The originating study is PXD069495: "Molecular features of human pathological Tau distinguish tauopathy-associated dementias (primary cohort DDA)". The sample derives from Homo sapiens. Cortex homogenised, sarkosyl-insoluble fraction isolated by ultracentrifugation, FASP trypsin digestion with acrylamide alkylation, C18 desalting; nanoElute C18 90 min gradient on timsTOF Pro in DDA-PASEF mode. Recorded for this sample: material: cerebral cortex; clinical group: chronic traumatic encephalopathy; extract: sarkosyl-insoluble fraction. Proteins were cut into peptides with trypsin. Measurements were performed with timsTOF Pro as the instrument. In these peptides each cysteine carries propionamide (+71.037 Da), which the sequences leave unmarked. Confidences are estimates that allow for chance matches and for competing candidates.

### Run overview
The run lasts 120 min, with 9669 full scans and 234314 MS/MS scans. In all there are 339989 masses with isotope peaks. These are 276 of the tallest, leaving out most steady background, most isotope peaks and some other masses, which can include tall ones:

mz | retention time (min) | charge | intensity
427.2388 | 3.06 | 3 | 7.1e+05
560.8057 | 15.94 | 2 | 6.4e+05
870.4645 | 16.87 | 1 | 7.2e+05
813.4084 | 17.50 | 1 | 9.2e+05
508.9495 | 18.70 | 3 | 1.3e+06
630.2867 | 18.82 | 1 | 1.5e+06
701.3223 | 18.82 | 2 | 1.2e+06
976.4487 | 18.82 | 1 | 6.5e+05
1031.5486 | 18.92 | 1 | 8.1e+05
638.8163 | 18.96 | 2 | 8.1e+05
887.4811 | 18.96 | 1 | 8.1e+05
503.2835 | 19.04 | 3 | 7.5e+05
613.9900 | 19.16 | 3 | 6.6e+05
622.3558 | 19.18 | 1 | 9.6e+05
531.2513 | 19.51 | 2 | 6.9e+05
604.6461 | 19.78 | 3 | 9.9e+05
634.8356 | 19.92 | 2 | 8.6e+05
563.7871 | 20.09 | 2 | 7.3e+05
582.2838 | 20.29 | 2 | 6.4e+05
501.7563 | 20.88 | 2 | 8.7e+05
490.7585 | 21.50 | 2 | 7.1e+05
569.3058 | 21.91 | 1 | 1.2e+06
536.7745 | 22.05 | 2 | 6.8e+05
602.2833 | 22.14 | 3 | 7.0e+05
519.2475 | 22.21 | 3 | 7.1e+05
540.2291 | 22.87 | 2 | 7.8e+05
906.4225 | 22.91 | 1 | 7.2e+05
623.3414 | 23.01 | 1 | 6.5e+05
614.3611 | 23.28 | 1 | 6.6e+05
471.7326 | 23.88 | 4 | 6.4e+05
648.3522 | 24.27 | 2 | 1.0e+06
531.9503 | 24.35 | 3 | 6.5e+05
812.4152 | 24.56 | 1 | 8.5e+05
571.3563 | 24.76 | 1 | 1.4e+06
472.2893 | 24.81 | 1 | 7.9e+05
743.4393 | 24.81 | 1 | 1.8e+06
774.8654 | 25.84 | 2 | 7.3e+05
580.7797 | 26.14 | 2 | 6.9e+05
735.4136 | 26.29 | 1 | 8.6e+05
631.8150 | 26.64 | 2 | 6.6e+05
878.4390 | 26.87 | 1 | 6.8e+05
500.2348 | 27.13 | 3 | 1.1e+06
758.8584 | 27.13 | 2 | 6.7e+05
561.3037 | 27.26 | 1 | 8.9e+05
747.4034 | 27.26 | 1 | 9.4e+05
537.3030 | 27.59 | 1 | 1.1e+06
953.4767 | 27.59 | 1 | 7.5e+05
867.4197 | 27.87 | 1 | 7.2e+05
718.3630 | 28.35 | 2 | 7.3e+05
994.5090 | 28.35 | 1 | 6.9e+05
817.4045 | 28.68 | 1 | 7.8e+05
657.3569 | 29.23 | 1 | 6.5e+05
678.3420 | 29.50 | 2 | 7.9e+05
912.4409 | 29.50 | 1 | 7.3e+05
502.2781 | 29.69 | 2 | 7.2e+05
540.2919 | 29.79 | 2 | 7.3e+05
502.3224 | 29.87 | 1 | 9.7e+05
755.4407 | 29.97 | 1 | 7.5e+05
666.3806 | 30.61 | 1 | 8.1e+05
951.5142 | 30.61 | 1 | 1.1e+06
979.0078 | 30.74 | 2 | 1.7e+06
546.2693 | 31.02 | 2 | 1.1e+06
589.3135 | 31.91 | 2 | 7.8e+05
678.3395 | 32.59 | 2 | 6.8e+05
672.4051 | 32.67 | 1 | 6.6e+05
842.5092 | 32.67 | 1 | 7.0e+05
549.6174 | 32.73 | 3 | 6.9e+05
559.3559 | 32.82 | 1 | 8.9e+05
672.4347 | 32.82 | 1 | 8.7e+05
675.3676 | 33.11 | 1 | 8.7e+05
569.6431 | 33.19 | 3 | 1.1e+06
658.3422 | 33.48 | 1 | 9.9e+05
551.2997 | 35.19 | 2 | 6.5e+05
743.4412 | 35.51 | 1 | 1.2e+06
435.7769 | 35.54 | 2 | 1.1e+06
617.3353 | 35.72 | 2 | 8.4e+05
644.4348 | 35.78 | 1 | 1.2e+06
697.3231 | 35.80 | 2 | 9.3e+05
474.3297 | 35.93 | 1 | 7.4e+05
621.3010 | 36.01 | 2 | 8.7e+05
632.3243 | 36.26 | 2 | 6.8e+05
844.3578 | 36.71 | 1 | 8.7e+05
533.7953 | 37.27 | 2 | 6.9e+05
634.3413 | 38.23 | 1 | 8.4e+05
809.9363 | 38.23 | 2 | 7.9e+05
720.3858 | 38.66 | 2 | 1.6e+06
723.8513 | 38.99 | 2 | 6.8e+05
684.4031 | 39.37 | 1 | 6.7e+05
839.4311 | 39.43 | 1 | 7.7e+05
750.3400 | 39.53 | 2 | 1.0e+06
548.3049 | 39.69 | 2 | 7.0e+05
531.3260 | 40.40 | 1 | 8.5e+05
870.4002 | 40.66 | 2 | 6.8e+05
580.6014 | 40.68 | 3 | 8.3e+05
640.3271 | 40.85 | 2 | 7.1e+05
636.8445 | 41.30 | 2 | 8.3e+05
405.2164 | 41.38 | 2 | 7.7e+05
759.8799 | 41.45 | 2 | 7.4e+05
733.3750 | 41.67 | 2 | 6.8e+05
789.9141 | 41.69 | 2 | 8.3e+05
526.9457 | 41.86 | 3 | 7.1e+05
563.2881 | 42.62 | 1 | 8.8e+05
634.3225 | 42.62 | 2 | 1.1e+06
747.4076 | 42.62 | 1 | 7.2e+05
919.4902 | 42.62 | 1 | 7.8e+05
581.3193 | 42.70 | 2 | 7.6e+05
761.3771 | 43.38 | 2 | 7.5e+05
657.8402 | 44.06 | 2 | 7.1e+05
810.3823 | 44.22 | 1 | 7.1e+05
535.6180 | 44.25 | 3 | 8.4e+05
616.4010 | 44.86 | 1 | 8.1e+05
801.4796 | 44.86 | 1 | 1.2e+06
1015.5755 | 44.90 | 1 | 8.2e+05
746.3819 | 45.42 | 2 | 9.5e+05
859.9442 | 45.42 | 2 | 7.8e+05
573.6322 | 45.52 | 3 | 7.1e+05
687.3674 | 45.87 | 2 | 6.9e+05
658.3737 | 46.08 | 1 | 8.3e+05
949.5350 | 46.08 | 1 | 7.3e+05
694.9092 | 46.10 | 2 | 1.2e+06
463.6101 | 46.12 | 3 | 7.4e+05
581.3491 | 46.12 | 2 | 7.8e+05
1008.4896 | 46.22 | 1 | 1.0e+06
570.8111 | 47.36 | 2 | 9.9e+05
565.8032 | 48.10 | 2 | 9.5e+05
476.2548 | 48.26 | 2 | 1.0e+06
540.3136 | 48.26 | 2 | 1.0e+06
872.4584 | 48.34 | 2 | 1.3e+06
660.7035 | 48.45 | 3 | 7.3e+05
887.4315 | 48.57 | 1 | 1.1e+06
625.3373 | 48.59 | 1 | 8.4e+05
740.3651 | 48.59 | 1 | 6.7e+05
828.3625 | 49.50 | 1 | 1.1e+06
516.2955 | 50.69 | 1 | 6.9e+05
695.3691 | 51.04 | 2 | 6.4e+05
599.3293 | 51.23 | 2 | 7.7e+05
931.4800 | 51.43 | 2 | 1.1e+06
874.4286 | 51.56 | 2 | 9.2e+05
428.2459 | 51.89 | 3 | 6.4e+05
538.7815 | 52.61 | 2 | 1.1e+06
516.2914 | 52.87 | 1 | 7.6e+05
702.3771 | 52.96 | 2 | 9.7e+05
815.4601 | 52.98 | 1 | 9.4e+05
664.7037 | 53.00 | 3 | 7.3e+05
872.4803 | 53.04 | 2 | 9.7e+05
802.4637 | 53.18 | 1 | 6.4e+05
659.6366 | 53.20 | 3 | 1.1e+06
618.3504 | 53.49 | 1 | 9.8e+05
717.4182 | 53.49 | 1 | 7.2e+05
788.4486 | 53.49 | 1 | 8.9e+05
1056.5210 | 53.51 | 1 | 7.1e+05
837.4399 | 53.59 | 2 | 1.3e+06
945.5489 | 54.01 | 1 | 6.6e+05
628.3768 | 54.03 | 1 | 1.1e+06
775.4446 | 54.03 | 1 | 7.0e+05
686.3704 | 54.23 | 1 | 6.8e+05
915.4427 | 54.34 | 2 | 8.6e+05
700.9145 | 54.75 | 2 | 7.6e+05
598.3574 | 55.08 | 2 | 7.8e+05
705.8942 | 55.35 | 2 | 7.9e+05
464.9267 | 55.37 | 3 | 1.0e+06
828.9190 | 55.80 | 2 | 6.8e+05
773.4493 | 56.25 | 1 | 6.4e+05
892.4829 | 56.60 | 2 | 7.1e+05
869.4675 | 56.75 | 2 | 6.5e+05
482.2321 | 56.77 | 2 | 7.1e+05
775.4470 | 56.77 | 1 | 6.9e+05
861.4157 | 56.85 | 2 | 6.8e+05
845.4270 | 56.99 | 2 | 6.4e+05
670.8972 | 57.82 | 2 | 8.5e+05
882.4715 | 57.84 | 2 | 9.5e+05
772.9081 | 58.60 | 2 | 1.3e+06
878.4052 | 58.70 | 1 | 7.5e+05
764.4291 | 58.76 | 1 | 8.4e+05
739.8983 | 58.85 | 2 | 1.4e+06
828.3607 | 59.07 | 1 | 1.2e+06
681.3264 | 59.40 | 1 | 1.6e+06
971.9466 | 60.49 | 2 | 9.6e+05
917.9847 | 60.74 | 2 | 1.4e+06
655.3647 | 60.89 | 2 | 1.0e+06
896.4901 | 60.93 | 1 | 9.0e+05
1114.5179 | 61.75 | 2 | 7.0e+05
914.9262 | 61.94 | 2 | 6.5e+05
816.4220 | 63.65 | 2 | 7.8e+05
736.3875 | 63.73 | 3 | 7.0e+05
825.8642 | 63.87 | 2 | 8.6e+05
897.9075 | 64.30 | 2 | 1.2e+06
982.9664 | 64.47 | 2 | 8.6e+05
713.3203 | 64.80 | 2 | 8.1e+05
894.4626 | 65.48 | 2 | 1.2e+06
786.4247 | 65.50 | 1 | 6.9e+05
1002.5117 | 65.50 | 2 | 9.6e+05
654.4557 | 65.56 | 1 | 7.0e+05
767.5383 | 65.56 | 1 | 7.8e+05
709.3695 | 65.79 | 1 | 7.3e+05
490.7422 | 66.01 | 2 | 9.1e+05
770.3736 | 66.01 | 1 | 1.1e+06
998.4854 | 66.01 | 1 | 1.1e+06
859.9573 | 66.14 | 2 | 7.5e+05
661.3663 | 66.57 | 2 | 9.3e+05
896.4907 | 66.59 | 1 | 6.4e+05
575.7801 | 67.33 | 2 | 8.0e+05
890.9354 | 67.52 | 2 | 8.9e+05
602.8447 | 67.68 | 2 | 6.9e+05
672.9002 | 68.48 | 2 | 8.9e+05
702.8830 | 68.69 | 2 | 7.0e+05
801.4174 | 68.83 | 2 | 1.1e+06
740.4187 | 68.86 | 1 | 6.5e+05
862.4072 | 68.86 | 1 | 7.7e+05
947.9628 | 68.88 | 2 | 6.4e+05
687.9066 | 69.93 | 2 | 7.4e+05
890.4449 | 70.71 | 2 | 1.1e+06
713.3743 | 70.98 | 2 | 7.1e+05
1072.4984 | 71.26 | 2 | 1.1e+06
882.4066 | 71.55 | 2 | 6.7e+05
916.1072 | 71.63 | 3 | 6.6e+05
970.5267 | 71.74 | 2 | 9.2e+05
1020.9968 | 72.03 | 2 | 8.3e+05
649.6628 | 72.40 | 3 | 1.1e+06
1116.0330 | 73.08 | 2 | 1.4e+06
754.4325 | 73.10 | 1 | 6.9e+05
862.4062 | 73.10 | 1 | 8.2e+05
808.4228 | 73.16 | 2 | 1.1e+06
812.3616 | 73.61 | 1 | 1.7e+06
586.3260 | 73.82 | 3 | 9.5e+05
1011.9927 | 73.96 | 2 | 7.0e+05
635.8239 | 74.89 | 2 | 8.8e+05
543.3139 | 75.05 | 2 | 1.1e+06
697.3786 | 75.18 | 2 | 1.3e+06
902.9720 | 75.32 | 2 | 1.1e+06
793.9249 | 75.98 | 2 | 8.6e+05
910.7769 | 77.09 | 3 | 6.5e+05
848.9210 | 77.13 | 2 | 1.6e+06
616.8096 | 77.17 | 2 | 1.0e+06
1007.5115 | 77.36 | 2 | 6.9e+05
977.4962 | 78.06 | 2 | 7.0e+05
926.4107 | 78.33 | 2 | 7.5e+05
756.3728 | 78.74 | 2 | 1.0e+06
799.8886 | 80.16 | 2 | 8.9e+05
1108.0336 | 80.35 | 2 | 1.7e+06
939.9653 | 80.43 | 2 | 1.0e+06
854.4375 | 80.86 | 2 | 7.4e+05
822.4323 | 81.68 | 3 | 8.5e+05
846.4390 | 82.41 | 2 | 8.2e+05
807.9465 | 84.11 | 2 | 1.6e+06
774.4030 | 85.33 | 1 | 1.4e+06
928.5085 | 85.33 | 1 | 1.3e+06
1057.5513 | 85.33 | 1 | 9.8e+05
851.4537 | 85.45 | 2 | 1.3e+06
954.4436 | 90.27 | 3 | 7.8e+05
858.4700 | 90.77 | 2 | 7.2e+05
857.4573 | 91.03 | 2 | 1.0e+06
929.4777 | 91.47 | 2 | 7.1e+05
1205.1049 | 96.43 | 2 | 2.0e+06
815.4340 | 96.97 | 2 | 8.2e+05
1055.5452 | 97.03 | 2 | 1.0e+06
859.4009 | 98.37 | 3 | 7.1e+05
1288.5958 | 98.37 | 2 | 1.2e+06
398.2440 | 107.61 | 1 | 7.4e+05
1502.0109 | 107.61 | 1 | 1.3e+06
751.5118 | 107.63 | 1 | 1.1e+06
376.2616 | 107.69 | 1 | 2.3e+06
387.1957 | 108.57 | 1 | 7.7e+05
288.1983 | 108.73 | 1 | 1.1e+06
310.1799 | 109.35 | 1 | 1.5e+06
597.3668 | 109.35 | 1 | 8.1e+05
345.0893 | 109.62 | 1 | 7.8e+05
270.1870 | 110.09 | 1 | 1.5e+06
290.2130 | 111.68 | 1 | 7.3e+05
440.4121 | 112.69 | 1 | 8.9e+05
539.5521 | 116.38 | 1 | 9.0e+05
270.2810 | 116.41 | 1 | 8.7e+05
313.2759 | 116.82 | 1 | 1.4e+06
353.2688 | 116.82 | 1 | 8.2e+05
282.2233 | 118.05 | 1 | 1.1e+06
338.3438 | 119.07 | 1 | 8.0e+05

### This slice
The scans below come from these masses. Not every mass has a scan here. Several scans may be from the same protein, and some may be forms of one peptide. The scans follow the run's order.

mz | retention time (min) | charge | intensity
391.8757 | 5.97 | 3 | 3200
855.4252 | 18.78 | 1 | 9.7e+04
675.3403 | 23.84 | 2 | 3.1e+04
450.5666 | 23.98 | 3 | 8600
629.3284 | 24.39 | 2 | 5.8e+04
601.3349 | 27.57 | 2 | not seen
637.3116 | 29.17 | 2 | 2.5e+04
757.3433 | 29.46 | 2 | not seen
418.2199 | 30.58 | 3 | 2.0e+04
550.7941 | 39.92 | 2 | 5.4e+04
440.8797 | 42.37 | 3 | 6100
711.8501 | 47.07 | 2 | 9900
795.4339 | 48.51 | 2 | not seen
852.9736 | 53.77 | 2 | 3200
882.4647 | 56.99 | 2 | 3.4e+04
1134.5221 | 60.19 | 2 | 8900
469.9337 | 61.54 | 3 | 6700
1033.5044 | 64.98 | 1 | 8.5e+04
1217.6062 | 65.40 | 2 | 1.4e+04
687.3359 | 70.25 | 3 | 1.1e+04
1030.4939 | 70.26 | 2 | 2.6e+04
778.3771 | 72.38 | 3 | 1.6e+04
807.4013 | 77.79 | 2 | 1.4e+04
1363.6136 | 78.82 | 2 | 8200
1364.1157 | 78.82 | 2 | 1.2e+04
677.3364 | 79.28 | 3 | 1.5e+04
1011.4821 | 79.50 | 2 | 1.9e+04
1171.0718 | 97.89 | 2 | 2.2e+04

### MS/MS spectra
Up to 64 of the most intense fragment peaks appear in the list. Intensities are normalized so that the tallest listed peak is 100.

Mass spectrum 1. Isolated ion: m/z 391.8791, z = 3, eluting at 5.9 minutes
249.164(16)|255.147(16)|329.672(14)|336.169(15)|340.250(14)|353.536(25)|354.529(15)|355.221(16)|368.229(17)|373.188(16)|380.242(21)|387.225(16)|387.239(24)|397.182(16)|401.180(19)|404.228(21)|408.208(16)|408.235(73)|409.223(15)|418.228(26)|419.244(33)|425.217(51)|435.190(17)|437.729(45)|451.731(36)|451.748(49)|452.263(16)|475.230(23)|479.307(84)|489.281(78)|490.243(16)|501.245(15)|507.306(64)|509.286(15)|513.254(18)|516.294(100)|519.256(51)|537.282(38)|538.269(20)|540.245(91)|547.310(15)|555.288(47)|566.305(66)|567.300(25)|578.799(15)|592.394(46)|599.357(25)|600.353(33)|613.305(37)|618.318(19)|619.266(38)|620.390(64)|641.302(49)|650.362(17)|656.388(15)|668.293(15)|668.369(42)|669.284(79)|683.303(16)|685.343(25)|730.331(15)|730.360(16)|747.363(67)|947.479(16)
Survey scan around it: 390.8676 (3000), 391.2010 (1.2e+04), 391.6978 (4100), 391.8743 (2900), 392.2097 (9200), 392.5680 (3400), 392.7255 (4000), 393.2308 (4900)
Annotated peaks:
ion	m/z
y3	419.24
y4	516.29
y6^2+	387.23
y7^2+	451.75
y8^3+	353.54
b3	401.18
b5^2+	329.67
b7^2+	451.73
y2-NH3	255.15
b5-NH3	641.30
a3	373.19
Possible sequences:
1. DRETRPFPR [99%]

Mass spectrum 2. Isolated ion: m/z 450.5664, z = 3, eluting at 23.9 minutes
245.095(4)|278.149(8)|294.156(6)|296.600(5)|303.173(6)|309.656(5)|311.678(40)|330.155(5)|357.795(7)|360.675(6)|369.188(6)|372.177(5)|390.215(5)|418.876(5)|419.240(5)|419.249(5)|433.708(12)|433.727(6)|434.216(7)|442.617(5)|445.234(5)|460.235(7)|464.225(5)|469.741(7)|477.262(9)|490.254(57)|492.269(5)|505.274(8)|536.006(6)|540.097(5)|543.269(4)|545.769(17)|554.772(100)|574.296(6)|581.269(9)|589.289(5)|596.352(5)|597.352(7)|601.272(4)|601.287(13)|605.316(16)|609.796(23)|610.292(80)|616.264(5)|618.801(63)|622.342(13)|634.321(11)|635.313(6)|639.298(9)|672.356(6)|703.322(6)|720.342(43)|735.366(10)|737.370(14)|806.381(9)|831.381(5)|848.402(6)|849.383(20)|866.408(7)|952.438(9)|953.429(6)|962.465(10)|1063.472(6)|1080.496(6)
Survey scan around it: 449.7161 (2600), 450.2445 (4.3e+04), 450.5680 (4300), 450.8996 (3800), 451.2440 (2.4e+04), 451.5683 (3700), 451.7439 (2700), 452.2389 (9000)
Annotated peaks:
ion	m/z
y4	622.34
y4^2+	311.68
y5	737.37
y5^2+	369.19
y6	866.41
y6^2+	433.71
y7^2+	490.25
y8^2+	554.77
y9^2+	618.80
y3-NH3	477.26
y4-NH3	605.32
y5-NH3	720.34
y5-NH3^2+	360.68
y6-H2O	848.40
y6-NH3	849.38
y7-NH3	962.47
y8-H2O^2+	545.77
y9-H2O^2+	609.80
y9-NH3^2+	610.29
internal-ELE	372.18
Possible sequences:
1. LQELEDQYRR [99%]

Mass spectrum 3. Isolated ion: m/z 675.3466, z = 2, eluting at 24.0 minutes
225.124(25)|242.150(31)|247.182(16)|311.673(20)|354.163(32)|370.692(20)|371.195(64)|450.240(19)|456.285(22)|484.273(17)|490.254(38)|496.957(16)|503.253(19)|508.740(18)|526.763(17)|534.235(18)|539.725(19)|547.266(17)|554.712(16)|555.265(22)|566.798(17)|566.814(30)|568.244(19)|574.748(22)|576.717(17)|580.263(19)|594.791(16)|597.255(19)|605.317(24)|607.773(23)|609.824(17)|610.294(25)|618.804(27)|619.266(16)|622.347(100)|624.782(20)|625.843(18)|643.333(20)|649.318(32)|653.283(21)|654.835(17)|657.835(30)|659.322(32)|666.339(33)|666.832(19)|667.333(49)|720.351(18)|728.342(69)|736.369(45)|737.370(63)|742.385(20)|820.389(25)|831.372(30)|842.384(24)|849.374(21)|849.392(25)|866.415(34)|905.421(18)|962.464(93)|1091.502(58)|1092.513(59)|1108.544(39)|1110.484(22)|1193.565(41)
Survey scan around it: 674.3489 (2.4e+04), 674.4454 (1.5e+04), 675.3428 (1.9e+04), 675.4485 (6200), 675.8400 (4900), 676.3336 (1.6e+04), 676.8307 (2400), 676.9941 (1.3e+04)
The same neutral mass as scan 2, in a different charge state and at about the same time. Recurring here: scan 2's y4, y5, y6, y7^2+ and y9^2+.
Annotated peaks:
ion	m/z
y4	622.35
y5	737.37
y6	866.42
y7^2+	490.25
y8	1108.54
y9^2+	618.80
b2	242.15
b3	371.20
b4	484.27
b6	728.34
y4-NH3	605.32
y5-NH3	720.35
y6-NH3	849.39
y7-NH3	962.46
y8-NH3	1091.50
y9-NH3^2+	610.29
b2-NH3	225.12
b3-NH3	354.16
a4	456.29
parent-H2O^2+	666.34
parent-NH3^2+	666.83
y8-NH3 isotope	1092.51
Possible sequences:
1. LQELEDQYRR [99%]

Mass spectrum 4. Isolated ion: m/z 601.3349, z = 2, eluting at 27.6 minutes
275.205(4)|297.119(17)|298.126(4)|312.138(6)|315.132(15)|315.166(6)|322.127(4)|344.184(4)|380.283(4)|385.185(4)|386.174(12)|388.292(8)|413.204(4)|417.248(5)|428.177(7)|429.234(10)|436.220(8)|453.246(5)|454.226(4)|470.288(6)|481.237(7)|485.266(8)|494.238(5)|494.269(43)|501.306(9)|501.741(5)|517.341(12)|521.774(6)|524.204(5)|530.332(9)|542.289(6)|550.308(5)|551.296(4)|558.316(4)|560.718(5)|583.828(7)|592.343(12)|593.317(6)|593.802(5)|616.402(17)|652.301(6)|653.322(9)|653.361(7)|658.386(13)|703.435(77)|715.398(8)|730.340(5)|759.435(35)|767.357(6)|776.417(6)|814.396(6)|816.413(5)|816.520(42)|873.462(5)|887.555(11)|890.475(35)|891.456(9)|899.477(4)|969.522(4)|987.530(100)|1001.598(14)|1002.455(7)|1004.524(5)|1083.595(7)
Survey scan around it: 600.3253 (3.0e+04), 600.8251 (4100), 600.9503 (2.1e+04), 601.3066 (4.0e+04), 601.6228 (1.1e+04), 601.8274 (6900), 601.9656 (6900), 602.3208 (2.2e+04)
Annotated peaks:
ion	m/z
y2	275.21
y3	388.29
y4	517.34
y5	616.40
y6	703.44
y7	816.52
y8	887.56
y9	1001.60
y9^2+	501.31
b3	315.13
b4	386.17
b8	814.40
b3-H2O	297.12
b5-H2O	481.24
parent-H2O^2+	592.34
internal-ISVE	429.23
Possible sequences:
1. EANAISVELKK [90%]
Another precursor seems to contribute: SKPMTQILER [z=2] - y3 417.25, y4 530.33, y5 658.39, y6 759.44, y7 890.48, y8 987.53

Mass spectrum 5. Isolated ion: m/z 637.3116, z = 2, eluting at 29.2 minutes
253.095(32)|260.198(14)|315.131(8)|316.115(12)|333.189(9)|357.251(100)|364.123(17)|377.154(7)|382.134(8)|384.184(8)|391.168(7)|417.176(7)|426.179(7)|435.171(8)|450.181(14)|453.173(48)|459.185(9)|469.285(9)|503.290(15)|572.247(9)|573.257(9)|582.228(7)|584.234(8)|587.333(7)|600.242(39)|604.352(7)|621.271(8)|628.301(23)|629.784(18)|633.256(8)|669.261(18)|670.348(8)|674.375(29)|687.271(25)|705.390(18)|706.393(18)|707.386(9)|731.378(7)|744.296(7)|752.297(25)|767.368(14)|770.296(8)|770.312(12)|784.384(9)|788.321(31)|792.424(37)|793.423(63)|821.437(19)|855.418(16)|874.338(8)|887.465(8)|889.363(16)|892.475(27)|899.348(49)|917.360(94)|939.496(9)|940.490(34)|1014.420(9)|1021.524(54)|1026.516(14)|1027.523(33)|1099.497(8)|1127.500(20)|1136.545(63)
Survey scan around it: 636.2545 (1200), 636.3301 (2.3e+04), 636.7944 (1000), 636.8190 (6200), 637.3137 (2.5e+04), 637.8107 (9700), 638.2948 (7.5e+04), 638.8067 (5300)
Annotated peaks:
ion	m/z
y2	260.20
y3	357.25
y5	587.33
y6	674.38
y7	821.44
y8	892.48
y9	1021.52
y10	1136.55
b2	253.10
b3	382.13
b4	453.17
b5	600.24
b6	687.27
b7	788.32
b8	917.36
b8^2+	459.19
b9	1014.42
b10	1127.50
b3-H2O	364.12
b5-H2O	582.23
b6-H2O	669.26
b7-H2O	770.31
b8-H2O	899.35
b8-H2O^2+	450.18
a5	572.25
a8	889.36
parent-H2O^2+	628.30
internal-DEA	316.12
Possible sequences:
1. HDEAFSTEPLK [99%]
Another precursor seems to contribute: SSASFSTTAVSAR [z=2] - y3 333.19, y5 503.29, y7 705.39, y8 792.42, y9 939.50, y10 1026.52

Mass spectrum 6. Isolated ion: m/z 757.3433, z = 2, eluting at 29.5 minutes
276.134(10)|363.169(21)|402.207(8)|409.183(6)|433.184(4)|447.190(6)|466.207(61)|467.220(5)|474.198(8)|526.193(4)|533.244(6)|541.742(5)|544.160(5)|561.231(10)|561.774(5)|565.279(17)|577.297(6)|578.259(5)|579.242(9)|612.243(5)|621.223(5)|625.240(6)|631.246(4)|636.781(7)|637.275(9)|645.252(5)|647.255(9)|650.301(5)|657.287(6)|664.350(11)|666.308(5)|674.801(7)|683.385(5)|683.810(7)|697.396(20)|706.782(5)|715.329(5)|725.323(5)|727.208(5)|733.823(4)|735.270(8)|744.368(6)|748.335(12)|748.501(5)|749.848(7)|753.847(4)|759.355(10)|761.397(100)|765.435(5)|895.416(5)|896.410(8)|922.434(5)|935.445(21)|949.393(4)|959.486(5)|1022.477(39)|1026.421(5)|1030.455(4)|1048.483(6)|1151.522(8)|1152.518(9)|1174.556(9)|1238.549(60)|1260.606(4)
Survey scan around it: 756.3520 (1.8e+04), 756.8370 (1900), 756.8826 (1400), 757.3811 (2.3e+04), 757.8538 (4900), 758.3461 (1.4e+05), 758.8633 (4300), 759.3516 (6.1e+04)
Annotated peaks:
ion	m/z
y3	409.18
y4	466.21
y5	565.28
y6	664.35
y7	761.40
y8	935.45
y9	1022.48
y10	1151.52
y11	1238.55
y12^2+	683.81
b2	276.13
b3	363.17
b5	579.24
b8	949.39
b9	1048.48
y4-CH4SO	402.21
y7-CH4SO	697.40
y7-NH3	744.37
y11-CH4SO	1174.56
y12-H2O^2+	674.80
b4-H2O	474.20
b5-H2O	561.23
b6-H2O	735.27
b9-H2O	1030.46
parent-H2O^2+	748.34
y10 isotope	1152.52
Possible sequences:
1. FQSESCPVVGM(+15.99)SR [99%]

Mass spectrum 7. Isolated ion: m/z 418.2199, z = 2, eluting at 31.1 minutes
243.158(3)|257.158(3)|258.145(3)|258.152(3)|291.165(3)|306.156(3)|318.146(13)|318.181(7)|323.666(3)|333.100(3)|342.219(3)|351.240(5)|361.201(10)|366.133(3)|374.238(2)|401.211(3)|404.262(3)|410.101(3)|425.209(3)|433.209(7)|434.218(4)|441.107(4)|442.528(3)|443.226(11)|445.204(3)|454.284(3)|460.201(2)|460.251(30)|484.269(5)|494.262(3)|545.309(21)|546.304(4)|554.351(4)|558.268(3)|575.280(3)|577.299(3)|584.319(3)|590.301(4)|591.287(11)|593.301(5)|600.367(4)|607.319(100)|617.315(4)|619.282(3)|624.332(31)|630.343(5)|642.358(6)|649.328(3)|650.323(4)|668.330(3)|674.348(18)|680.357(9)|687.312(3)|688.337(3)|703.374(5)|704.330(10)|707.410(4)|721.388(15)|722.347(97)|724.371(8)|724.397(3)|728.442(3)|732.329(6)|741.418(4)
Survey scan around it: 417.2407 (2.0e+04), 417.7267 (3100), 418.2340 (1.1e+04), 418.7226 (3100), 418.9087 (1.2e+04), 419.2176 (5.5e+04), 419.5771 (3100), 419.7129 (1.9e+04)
Annotated peaks: none
Possible sequences: unassigned

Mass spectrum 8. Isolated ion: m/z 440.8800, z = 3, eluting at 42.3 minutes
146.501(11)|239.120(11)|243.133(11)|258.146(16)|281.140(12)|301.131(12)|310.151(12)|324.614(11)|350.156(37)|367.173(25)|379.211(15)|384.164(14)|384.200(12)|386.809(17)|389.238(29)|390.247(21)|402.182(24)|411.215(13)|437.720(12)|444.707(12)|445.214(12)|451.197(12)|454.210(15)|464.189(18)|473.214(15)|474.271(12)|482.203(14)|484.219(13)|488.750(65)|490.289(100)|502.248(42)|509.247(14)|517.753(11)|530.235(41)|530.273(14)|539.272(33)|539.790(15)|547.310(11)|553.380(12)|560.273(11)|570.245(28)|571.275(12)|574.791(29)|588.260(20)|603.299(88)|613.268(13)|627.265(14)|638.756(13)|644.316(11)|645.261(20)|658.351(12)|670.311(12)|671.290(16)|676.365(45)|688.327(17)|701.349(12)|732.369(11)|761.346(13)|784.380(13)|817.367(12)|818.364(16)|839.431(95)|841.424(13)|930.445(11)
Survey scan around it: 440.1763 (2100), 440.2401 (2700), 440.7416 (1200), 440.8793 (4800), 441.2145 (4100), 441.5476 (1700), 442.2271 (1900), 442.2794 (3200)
Annotated peaks:
ion	m/z
y3	389.24
y4	490.29
y5	676.37
y6	839.43
y7^2+	488.75
y8^2+	539.27
y9^2+	574.79
y10^2+	603.30
b5	482.20
b6	645.26
y2-H2O	258.15
y5-H2O	658.35
y6-H2O^2+	411.22
y8-H2O^2+	530.27
b5-H2O	464.19
b6-H2O	627.27
internal-LE	243.13
internal-HY	301.13
internal-ATH	310.15
internal-GATH	367.17
internal-YWT	451.20
internal-ATHY	473.21
internal-THYW	588.26
Possible sequences:
1. N(+0.98)GATHYWTLEK [99%]

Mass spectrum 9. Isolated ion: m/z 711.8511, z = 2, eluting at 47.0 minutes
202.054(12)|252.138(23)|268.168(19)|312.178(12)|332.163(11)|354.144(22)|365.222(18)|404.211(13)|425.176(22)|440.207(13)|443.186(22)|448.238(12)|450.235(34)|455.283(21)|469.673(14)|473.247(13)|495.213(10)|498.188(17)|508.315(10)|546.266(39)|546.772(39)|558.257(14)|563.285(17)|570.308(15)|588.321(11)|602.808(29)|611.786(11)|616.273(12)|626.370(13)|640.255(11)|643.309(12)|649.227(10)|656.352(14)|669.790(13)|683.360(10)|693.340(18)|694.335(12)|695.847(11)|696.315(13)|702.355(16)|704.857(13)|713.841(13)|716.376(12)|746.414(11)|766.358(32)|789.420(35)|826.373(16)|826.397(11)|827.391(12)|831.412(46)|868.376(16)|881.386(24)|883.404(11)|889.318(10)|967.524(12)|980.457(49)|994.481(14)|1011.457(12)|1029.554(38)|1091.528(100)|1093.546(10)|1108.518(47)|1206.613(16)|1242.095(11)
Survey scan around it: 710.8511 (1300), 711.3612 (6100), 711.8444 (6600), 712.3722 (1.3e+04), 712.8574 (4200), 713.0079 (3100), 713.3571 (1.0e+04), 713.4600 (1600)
Annotated peaks:
ion	m/z
y3	448.24
y7	826.40
y9	1011.46
b5-H2O	450.24
Possible sequences:
1. EPALGQGSFSVCR at M+1 [40%]

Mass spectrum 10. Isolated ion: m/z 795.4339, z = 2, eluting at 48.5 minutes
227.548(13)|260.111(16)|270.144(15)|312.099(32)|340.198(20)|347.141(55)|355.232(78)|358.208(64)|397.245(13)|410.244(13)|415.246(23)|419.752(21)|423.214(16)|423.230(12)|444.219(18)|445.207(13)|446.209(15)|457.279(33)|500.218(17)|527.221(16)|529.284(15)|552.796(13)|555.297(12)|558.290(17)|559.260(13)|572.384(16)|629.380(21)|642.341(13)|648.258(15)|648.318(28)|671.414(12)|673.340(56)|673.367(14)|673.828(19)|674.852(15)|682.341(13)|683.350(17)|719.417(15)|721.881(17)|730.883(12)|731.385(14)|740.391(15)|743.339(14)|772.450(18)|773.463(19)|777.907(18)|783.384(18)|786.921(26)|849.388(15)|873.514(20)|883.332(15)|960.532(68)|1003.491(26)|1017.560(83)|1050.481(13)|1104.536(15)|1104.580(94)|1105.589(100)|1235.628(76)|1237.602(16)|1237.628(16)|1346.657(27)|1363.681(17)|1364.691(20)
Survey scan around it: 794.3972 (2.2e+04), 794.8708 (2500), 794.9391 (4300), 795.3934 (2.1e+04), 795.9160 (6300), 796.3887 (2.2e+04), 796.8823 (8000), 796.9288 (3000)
Annotated peaks:
ion	m/z
y3	358.21
y4	457.28
y6	671.41
y7	772.45
y8	873.51
y9	960.53
y10	1017.56
y11	1104.58
y11^2+	552.80
y12	1235.63
y13	1363.68
y13^2+	682.34
b3	355.23
y3-H2O	340.20
y13-NH3	1346.66
y13-H2O^2+	673.34
y13-NH3^2+	673.83
b5-H2O	555.30
b10-NH3	1003.49
parent-NH3^2+	786.92
y11 isotope	1105.59
y13 isotope	1364.69
Possible sequences:
1. IIQMSGSTTTIVNPK [99%]

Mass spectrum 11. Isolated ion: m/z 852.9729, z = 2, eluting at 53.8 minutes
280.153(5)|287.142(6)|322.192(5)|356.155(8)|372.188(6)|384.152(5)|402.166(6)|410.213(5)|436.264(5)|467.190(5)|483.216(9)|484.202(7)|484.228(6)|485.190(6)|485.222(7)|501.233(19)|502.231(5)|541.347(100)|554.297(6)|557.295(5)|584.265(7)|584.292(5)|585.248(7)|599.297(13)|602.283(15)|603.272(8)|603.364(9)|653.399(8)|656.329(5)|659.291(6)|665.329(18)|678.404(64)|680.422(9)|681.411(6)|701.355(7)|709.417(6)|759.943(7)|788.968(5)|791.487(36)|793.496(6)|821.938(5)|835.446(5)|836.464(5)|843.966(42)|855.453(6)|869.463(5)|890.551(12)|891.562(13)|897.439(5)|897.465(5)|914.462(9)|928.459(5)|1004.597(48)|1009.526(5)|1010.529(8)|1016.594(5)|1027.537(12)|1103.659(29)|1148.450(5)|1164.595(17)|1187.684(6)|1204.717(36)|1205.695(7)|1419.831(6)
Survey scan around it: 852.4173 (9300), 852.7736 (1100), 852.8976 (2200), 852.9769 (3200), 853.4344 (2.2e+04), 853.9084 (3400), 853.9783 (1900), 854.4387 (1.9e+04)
Annotated peaks:
ion	m/z
y5	541.35
y6	678.40
y7	791.49
y8	890.55
y9	1004.60
y10	1103.66
y11	1204.72
y13^2+	709.42
y14^2+	759.94
b4	402.17
b5	501.23
b6	602.28
b7	701.36
b9	914.46
b10	1027.54
b11	1164.60
y11-NH3	1187.68
b4-H2O	384.15
b5-H2O	483.22
b5-NH3	484.20
b6-H2O	584.27
b6-NH3	585.25
b9-NH3	897.44
b10-H2O	1009.53
b10-NH3	1010.53
parent-H2O^2+	843.97
internal-GTNV	372.19
y8 isotope	891.56
Possible sequences:
1. EGTNVTVNVLHPGIVR [99%]

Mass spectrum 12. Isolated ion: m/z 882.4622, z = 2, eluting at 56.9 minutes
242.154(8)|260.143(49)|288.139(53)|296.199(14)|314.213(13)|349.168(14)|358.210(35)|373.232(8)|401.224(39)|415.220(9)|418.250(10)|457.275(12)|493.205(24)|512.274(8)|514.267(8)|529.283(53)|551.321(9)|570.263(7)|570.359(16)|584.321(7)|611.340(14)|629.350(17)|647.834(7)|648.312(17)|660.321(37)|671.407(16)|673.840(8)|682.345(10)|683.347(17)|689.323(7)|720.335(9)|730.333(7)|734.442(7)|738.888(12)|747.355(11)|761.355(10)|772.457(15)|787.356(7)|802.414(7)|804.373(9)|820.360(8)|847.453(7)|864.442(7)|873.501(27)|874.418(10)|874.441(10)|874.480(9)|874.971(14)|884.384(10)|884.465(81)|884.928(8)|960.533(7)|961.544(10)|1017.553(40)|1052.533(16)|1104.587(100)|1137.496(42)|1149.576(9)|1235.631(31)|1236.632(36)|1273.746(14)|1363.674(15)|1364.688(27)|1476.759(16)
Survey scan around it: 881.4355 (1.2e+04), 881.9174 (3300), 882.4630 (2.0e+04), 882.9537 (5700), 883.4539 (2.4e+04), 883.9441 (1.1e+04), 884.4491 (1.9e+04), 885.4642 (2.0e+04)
Against scan 10, this peptide measures about 174.06 Da heavier. Recurring here: scan 10's y7, y8, y9, y10, y11, y12, y13 and y13^2+. Moved by the same mass: scan 10's b3 to 529.28 (b4 here).
Annotated peaks:
ion	m/z
y3	358.21
y4	457.28
y5	570.36
y6	671.41
y7	772.46
y8	873.50
y9	960.53
y10	1017.55
y11	1104.59
y12	1235.63
y13	1363.67
y13^2+	682.35
y14	1476.76
y14^2+	738.89
b2	288.14
b3	401.22
b4	529.28
b5	660.32
b6	747.36
b7	804.37
y13-NH3^2+	673.84
b6-NH3	730.33
b7-NH3	787.36
a2	260.14
a3	373.23
y12 isotope	1236.63
Possible sequences:
1. CIIQMSGSTTTIVNPK [99%]

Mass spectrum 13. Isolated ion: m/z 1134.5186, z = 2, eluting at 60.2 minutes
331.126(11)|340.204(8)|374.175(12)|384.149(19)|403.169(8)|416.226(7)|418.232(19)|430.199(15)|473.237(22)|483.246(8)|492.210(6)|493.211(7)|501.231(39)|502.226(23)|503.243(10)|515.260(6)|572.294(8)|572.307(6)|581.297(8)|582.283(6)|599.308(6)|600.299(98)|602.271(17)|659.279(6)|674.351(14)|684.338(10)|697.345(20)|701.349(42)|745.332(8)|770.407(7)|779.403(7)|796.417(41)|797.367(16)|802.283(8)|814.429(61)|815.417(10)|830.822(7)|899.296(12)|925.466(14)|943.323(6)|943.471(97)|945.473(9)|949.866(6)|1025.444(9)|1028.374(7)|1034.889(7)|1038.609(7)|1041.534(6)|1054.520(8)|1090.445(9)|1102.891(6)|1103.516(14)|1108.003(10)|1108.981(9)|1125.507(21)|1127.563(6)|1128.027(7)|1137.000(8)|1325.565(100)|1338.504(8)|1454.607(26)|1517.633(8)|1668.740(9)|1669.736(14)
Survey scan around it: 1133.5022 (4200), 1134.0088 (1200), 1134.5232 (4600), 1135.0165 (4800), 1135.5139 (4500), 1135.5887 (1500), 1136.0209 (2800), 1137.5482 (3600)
Annotated peaks: none
Possible sequences: unassigned

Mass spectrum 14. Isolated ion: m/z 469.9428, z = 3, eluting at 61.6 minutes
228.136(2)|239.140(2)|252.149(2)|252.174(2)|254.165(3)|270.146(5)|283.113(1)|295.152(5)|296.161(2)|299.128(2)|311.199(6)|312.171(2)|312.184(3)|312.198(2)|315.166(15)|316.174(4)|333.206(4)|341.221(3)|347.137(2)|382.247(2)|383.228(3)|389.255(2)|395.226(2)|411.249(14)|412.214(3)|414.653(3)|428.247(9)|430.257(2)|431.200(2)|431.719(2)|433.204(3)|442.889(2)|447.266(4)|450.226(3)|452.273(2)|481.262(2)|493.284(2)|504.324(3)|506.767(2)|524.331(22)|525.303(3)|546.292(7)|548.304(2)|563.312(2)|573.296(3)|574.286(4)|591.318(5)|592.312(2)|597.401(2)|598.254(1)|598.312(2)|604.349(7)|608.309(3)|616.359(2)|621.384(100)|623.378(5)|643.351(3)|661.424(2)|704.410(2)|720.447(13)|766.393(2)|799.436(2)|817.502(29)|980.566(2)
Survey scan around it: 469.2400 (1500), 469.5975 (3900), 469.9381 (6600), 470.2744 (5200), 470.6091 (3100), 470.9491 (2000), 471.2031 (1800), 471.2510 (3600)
Annotated peaks:
ion	m/z
y2	312.18
y3	411.25
y4	524.33
y5	621.38
y5^2+	311.20
y6	720.45
y7	817.50
y8	980.57
b3	315.17
b4	428.25
b5	591.32
y2-NH3	295.15
y5-NH3	604.35
b5-H2O	573.30
b5-NH3	574.29
parent^2+	704.41
internal-NL	228.14
internal-NLL	341.22
Possible sequences:
1. SNLLYPVPLVHR [99%]

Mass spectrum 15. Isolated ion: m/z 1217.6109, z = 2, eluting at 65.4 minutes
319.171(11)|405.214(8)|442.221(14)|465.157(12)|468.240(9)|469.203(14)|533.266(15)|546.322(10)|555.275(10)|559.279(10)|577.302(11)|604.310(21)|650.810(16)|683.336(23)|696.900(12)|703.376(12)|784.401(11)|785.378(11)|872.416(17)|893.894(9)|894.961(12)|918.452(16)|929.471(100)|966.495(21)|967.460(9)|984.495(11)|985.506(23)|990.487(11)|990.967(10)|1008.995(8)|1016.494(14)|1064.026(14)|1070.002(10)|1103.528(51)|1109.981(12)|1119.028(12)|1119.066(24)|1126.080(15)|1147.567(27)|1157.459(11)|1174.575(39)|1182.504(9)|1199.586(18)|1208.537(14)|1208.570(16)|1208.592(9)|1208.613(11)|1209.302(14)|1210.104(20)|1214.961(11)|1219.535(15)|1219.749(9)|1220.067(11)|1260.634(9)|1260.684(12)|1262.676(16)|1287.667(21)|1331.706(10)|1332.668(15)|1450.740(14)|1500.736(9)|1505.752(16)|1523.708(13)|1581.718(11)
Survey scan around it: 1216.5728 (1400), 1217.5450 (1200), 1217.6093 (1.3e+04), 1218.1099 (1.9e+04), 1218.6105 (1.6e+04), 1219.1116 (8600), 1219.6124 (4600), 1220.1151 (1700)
Annotated peaks:
ion	m/z
y3	319.17
y6	604.31
y7	703.38
y9	929.47
y10	1016.49
y11	1103.53
y12	1174.58
y13	1287.67
y14	1450.74
b6	555.28
b7	683.34
b10	984.50
b11	1147.57
b12	1260.63
b13	1331.71
b15	1505.75
b10-H2O	966.50
b10-NH3	967.46
parent-H2O^2+	1208.61
Possible sequences:
1. TPVEGAQTSIYLASSPEVEGVSGR [90%]

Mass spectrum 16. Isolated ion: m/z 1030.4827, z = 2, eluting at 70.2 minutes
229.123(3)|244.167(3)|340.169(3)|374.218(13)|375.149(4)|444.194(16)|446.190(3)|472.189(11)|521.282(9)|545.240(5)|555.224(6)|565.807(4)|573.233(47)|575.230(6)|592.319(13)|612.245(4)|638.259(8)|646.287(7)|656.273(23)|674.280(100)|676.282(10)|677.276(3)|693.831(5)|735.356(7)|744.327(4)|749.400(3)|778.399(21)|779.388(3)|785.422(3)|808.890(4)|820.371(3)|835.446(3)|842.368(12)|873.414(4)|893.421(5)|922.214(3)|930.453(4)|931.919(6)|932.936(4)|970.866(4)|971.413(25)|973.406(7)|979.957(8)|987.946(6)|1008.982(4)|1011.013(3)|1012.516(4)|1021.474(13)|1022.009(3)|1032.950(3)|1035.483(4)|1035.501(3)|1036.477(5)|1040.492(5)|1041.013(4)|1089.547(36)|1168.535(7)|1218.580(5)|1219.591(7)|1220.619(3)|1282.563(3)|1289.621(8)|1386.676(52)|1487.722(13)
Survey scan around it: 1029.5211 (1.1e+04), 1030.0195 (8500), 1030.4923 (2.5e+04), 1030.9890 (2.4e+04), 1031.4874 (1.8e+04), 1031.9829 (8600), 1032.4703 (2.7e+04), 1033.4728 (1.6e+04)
Annotated peaks:
ion	m/z
y3	374.22
y4	521.28
y5	592.32
y6	778.40
y7	893.42
y9	1089.55
y10	1218.58
y11	1289.62
y12	1386.68
y13	1487.72
y14^2+	808.89
y17^2+	979.96
b4	444.19
b5	573.23
b6	674.28
b8	842.37
b9	971.41
b12	1282.56
y13-H2O^2+	735.36
b5-H2O	555.22
b6-H2O	656.27
a5	545.24
a6	646.29
parent-H2O^2+	1021.47
internal-PCAE	472.19
y10 isotope	1219.59
Possible sequences:
1. TPCAETPAEPVDWAFAQR [99%]

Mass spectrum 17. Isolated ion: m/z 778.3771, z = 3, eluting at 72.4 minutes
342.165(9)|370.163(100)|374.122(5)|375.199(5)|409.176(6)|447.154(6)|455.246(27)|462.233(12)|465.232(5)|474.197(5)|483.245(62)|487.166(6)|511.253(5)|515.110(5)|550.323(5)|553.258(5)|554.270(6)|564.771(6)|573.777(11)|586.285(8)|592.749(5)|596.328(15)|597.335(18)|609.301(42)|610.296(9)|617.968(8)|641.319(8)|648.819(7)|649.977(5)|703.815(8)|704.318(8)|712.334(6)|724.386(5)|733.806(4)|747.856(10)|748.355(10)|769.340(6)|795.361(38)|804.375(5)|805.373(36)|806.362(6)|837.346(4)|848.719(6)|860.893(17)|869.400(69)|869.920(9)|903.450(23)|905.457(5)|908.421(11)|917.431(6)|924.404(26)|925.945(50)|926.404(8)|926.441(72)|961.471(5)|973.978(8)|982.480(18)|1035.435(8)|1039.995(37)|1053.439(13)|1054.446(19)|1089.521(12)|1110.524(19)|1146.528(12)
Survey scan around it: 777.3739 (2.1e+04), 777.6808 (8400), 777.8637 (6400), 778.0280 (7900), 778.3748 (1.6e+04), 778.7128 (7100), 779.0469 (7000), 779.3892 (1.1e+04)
Annotated peaks:
ion	m/z
y14^2+	748.36
y16^2+	805.37
y17^2+	869.40
y18^2+	926.44
y21^2+	1110.52
b6	724.39
y17-NH3^2+	860.89
y18-H2O^2+	917.43
Possible sequences:
1. IRDPNQGGKDITEEIM(+15.99)SGGGSR [60%]
Another precursor seems to contribute: AFVHWYVGEGMEEGEFSEAR [z=3] - y3 375.20, y4 462.23, y5 609.30, b5 641.32, y7 795.36, b7 903.45, y8 924.40, b9 1089.52

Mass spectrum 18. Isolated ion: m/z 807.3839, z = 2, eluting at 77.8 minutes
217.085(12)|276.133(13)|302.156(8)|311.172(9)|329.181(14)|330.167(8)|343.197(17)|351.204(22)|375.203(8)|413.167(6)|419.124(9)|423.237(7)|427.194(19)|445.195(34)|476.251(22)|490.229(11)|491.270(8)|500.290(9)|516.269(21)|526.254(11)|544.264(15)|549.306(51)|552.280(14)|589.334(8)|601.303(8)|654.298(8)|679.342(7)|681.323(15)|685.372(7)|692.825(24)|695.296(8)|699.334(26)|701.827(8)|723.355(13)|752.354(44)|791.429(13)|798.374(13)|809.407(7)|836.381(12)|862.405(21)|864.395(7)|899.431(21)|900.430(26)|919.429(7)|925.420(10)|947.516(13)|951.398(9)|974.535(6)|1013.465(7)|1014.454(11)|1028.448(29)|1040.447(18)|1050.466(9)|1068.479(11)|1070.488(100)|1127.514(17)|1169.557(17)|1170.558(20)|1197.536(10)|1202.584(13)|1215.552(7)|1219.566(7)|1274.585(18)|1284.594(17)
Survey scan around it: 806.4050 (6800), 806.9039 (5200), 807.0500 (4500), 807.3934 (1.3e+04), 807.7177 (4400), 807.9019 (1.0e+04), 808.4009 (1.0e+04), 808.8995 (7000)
Annotated peaks:
ion	m/z
y3	423.24
y4	552.28
y5	681.32
y6	752.35
y7	899.43
y8	1013.47
y9	1070.49
y10	1169.56
y11	1284.59
y12^2+	699.33
b2	217.09
b3	330.17
b4	445.20
b5	544.26
b8	862.41
b5-H2O	526.25
a5	516.27
parent-H2O^2+	798.37
y10 isotope	1170.56
Possible sequences:
1. SELDVGNFAEEFTR [99%]

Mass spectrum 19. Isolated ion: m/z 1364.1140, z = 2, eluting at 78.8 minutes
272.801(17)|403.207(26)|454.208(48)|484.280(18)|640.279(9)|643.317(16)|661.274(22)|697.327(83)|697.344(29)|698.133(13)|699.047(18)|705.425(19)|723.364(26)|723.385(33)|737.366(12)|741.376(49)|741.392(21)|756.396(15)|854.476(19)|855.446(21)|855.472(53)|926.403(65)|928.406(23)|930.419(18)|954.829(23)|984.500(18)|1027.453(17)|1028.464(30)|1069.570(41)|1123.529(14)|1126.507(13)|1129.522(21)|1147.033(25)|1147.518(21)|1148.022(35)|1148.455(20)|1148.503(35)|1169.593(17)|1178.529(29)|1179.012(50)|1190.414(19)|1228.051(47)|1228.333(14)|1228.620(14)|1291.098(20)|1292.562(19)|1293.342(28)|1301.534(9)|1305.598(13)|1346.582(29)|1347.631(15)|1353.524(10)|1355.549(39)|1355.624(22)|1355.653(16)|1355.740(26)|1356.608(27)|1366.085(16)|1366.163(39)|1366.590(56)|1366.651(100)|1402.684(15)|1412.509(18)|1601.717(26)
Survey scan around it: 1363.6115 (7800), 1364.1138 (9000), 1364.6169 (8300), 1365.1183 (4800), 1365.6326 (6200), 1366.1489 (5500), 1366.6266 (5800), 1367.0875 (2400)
Annotated peaks:
ion	m/z
y5	697.33
y8	926.40
y9	1027.45
y10	1126.51
y21^2+	1179.01
b8	741.38
b9	854.48
b15	1601.72
b8-H2O	723.36
internal-PSSVI	484.28
Possible sequences:
1. AAEVPSSVIEDCDN(+0.98)VVTGGDPFYDR [45%]
2. AAEVPSSVIEDCDNVVTGGDPFYDR at M+1 [20%]

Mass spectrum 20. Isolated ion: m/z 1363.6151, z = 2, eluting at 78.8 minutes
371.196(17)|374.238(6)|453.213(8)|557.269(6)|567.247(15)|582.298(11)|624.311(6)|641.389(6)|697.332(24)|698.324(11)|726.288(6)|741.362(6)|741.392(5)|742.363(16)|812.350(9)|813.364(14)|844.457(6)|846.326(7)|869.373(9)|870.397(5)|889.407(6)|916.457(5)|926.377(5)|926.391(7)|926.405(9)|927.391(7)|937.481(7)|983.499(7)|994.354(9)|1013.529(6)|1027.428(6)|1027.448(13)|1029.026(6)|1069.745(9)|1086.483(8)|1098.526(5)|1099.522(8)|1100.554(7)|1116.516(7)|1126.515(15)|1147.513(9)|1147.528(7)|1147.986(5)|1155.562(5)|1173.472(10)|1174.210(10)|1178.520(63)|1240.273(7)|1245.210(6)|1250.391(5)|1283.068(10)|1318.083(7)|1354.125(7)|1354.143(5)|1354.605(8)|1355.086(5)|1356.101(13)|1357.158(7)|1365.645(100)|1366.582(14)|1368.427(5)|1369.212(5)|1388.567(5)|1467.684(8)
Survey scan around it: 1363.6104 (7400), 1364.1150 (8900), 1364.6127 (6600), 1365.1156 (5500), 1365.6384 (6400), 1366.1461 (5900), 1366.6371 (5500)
Annotated peaks:
ion	m/z
y3	453.21
y5	697.33
y6	812.35
y7	869.37
y8	926.41
y9	1027.45
y10	1126.52
y19^2+	1086.48
y21^2+	1178.52
b4	371.20
b8	741.39
b10	983.50
b11	1098.53
b7-H2O	624.31
parent-H2O^2+	1354.61
parent-NH3^2+	1355.09
Possible sequences:
1. AAEVPSSVIEDCDNVVTGGDPFYDR [99%]

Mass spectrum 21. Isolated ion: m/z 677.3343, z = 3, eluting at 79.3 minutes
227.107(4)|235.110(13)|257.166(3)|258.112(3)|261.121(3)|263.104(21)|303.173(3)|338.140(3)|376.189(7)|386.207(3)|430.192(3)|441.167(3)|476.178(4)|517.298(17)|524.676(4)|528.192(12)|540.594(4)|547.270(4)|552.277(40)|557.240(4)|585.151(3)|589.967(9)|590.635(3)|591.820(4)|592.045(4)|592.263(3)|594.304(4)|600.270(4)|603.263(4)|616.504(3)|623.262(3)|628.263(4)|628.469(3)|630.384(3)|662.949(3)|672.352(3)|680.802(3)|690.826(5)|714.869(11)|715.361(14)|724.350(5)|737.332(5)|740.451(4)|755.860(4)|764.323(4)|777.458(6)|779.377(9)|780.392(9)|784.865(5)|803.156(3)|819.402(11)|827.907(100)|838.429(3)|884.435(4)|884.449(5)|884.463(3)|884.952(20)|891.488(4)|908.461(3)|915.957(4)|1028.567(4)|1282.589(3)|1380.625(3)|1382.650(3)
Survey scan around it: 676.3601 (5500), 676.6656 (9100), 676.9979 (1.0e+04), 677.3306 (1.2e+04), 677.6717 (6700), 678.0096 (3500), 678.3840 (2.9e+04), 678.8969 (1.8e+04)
Annotated peaks:
ion	m/z
y4	517.30
y5	630.38
y6	777.46
y7	891.49
y8	1028.57
y12^2+	714.87
y13^2+	779.38
y14^2+	827.91
y14^3+	552.28
y15^2+	884.45
y15^3+	589.97
b2	263.10
b3	376.19
y3-H2O	386.21
y14-NH3^2+	819.40
a2	235.11
internal-PEGED	528.19
Possible sequences:
1. DFLPEGEDVHNFLLEQK [99%]

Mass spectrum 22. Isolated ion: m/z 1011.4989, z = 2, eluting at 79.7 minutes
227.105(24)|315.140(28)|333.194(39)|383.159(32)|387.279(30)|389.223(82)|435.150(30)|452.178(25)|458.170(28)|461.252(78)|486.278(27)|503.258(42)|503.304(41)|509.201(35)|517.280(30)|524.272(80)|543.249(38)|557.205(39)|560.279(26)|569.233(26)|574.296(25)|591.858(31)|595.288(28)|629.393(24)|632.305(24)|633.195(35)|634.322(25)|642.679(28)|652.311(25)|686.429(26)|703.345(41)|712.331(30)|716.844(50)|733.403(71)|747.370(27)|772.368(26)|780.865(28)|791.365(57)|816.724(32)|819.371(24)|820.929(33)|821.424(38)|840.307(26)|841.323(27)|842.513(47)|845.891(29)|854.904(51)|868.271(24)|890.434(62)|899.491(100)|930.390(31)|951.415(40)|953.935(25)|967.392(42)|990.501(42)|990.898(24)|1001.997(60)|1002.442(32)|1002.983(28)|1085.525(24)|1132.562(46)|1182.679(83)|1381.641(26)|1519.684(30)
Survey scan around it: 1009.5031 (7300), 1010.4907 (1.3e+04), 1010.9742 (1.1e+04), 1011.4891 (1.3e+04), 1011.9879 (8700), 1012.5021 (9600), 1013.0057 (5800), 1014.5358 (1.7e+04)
Annotated peaks:
ion	m/z
y5	629.39
y6	686.43
y8	842.51
y12	1182.68
y15^2+	733.40
b4	383.16
b5	557.21
b8	840.31
parent-NH3^2+	1002.98
Possible sequences:
1. (-17.03)-QAAECGPEPGVSGVGELIVR [90%]

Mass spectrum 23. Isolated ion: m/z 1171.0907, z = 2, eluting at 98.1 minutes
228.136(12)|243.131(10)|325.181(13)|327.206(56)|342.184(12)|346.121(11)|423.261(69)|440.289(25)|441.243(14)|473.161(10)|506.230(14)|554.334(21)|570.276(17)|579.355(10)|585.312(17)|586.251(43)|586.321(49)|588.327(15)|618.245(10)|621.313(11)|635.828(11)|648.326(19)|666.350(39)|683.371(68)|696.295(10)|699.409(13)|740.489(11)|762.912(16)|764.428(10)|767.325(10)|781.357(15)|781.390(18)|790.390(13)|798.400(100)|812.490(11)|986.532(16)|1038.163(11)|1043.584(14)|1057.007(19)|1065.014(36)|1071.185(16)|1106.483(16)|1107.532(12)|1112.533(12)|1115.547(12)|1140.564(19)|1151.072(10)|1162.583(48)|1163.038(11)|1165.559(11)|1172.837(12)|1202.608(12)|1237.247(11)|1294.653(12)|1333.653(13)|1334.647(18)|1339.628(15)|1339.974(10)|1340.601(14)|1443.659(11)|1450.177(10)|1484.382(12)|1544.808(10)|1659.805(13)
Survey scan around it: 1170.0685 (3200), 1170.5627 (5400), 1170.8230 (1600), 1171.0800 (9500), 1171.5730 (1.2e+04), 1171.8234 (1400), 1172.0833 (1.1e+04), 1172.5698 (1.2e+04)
Annotated peaks:
ion	m/z
y3	423.26
y4	586.32
y5	699.41
y6	812.49
y7	986.53
y9	1202.61
y10	1333.65
y17^2+	1065.01
b3	327.21
b4	440.29
b5	554.33
b6	683.37
b7	798.40
b6-NH3	666.35
b7-NH3	781.36
parent-NH3^2+	1162.58
internal-NL	228.14
internal-PLM	342.18
internal-VNLN	441.24
y10 isotope	1334.65
Possible sequences:
1. LVNLNEDPLMSECLLYYIK [99%]

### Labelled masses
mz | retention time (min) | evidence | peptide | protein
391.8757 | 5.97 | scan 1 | DRETRPFPR | KIF1A
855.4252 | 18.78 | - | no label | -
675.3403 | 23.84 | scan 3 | LQELEDQYRR | KIF1A
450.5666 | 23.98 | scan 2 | LQELEDQYRR | KIF1A
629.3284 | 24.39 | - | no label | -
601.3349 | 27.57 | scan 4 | EANAISVELKK | KIF1A (or a close relative)
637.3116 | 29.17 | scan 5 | HDEAFSTEPLK | KIF1A (or a close relative)
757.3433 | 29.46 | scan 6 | FQSESCPVVGM(+15.99)SR | KIF1A
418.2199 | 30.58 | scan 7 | no label | -
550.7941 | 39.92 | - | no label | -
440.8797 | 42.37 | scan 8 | N(+0.98)GATHYWTLEK | KIF1A
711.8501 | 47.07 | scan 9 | EPALGQGSFSVCR at M+1 (only a guess) | RPS6KA4, if the peptide is right
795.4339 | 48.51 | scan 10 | IIQMSGSTTTIVNPK | KIF1A
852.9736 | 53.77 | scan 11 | EGTNVTVNVLHPGIVR | RDH14
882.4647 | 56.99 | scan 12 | CIIQMSGSTTTIVNPK | KIF1A
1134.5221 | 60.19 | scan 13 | no label | -
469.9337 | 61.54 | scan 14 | SNLLYPVPLVHR | KIF1A
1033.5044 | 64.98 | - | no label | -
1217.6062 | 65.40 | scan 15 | TPVEGAQTSIYLASSPEVEGVSGR | RDH14
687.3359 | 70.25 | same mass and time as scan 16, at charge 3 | TPCAETPAEPVDWAFAQR | KIF1A
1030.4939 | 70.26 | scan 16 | TPCAETPAEPVDWAFAQR | KIF1A
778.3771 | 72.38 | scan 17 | IRDPNQGGKDITEEIM(+15.99)SGGGSR (uncertain) | EIF4G3, if the peptide is right
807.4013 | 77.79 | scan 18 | SELDVGNFAEEFTR | RPS6KA4
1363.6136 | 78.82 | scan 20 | AAEVPSSVIEDCDNVVTGGDPFYDR | KIF1A
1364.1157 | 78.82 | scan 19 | AAEVPSSVIEDCDN(+0.98)VVTGGDPFYDR (only a guess) | KIF1A, if the peptide is right
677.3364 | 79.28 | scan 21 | DFLPEGEDVHNFLLEQK | EIF4G3
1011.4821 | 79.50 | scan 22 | (-17.03)-QAAECGPEPGVSGVGELIVR | RDH14
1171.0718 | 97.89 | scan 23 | LVNLNEDPLMSECLLYYIK | KIF1A (or a close relative)

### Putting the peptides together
- Scans 1, 2, 3, 4, 5, 6, 8, 10, 12, 14, 16, 20 and 23: 12 peptides of Kinesin-like protein KIF1A (KIF1A, Q12756). These scans cover residues 26-41, 494-512, 607-624, 642-651, 735-745, 774-782, 794-804, 819-843, 858-869, 921-933 and 1029-1039 of its 1690 residues. 3 of the peptides could also come from a close relative. Scan 19 may belong here too.
- Scans 11, 15 and 22: 3 peptides of Retinol dehydrogenase 14 (RDH14, Q9HBH5). These scans cover residues 93-112, 236-251 and 278-301 of its 336 residues.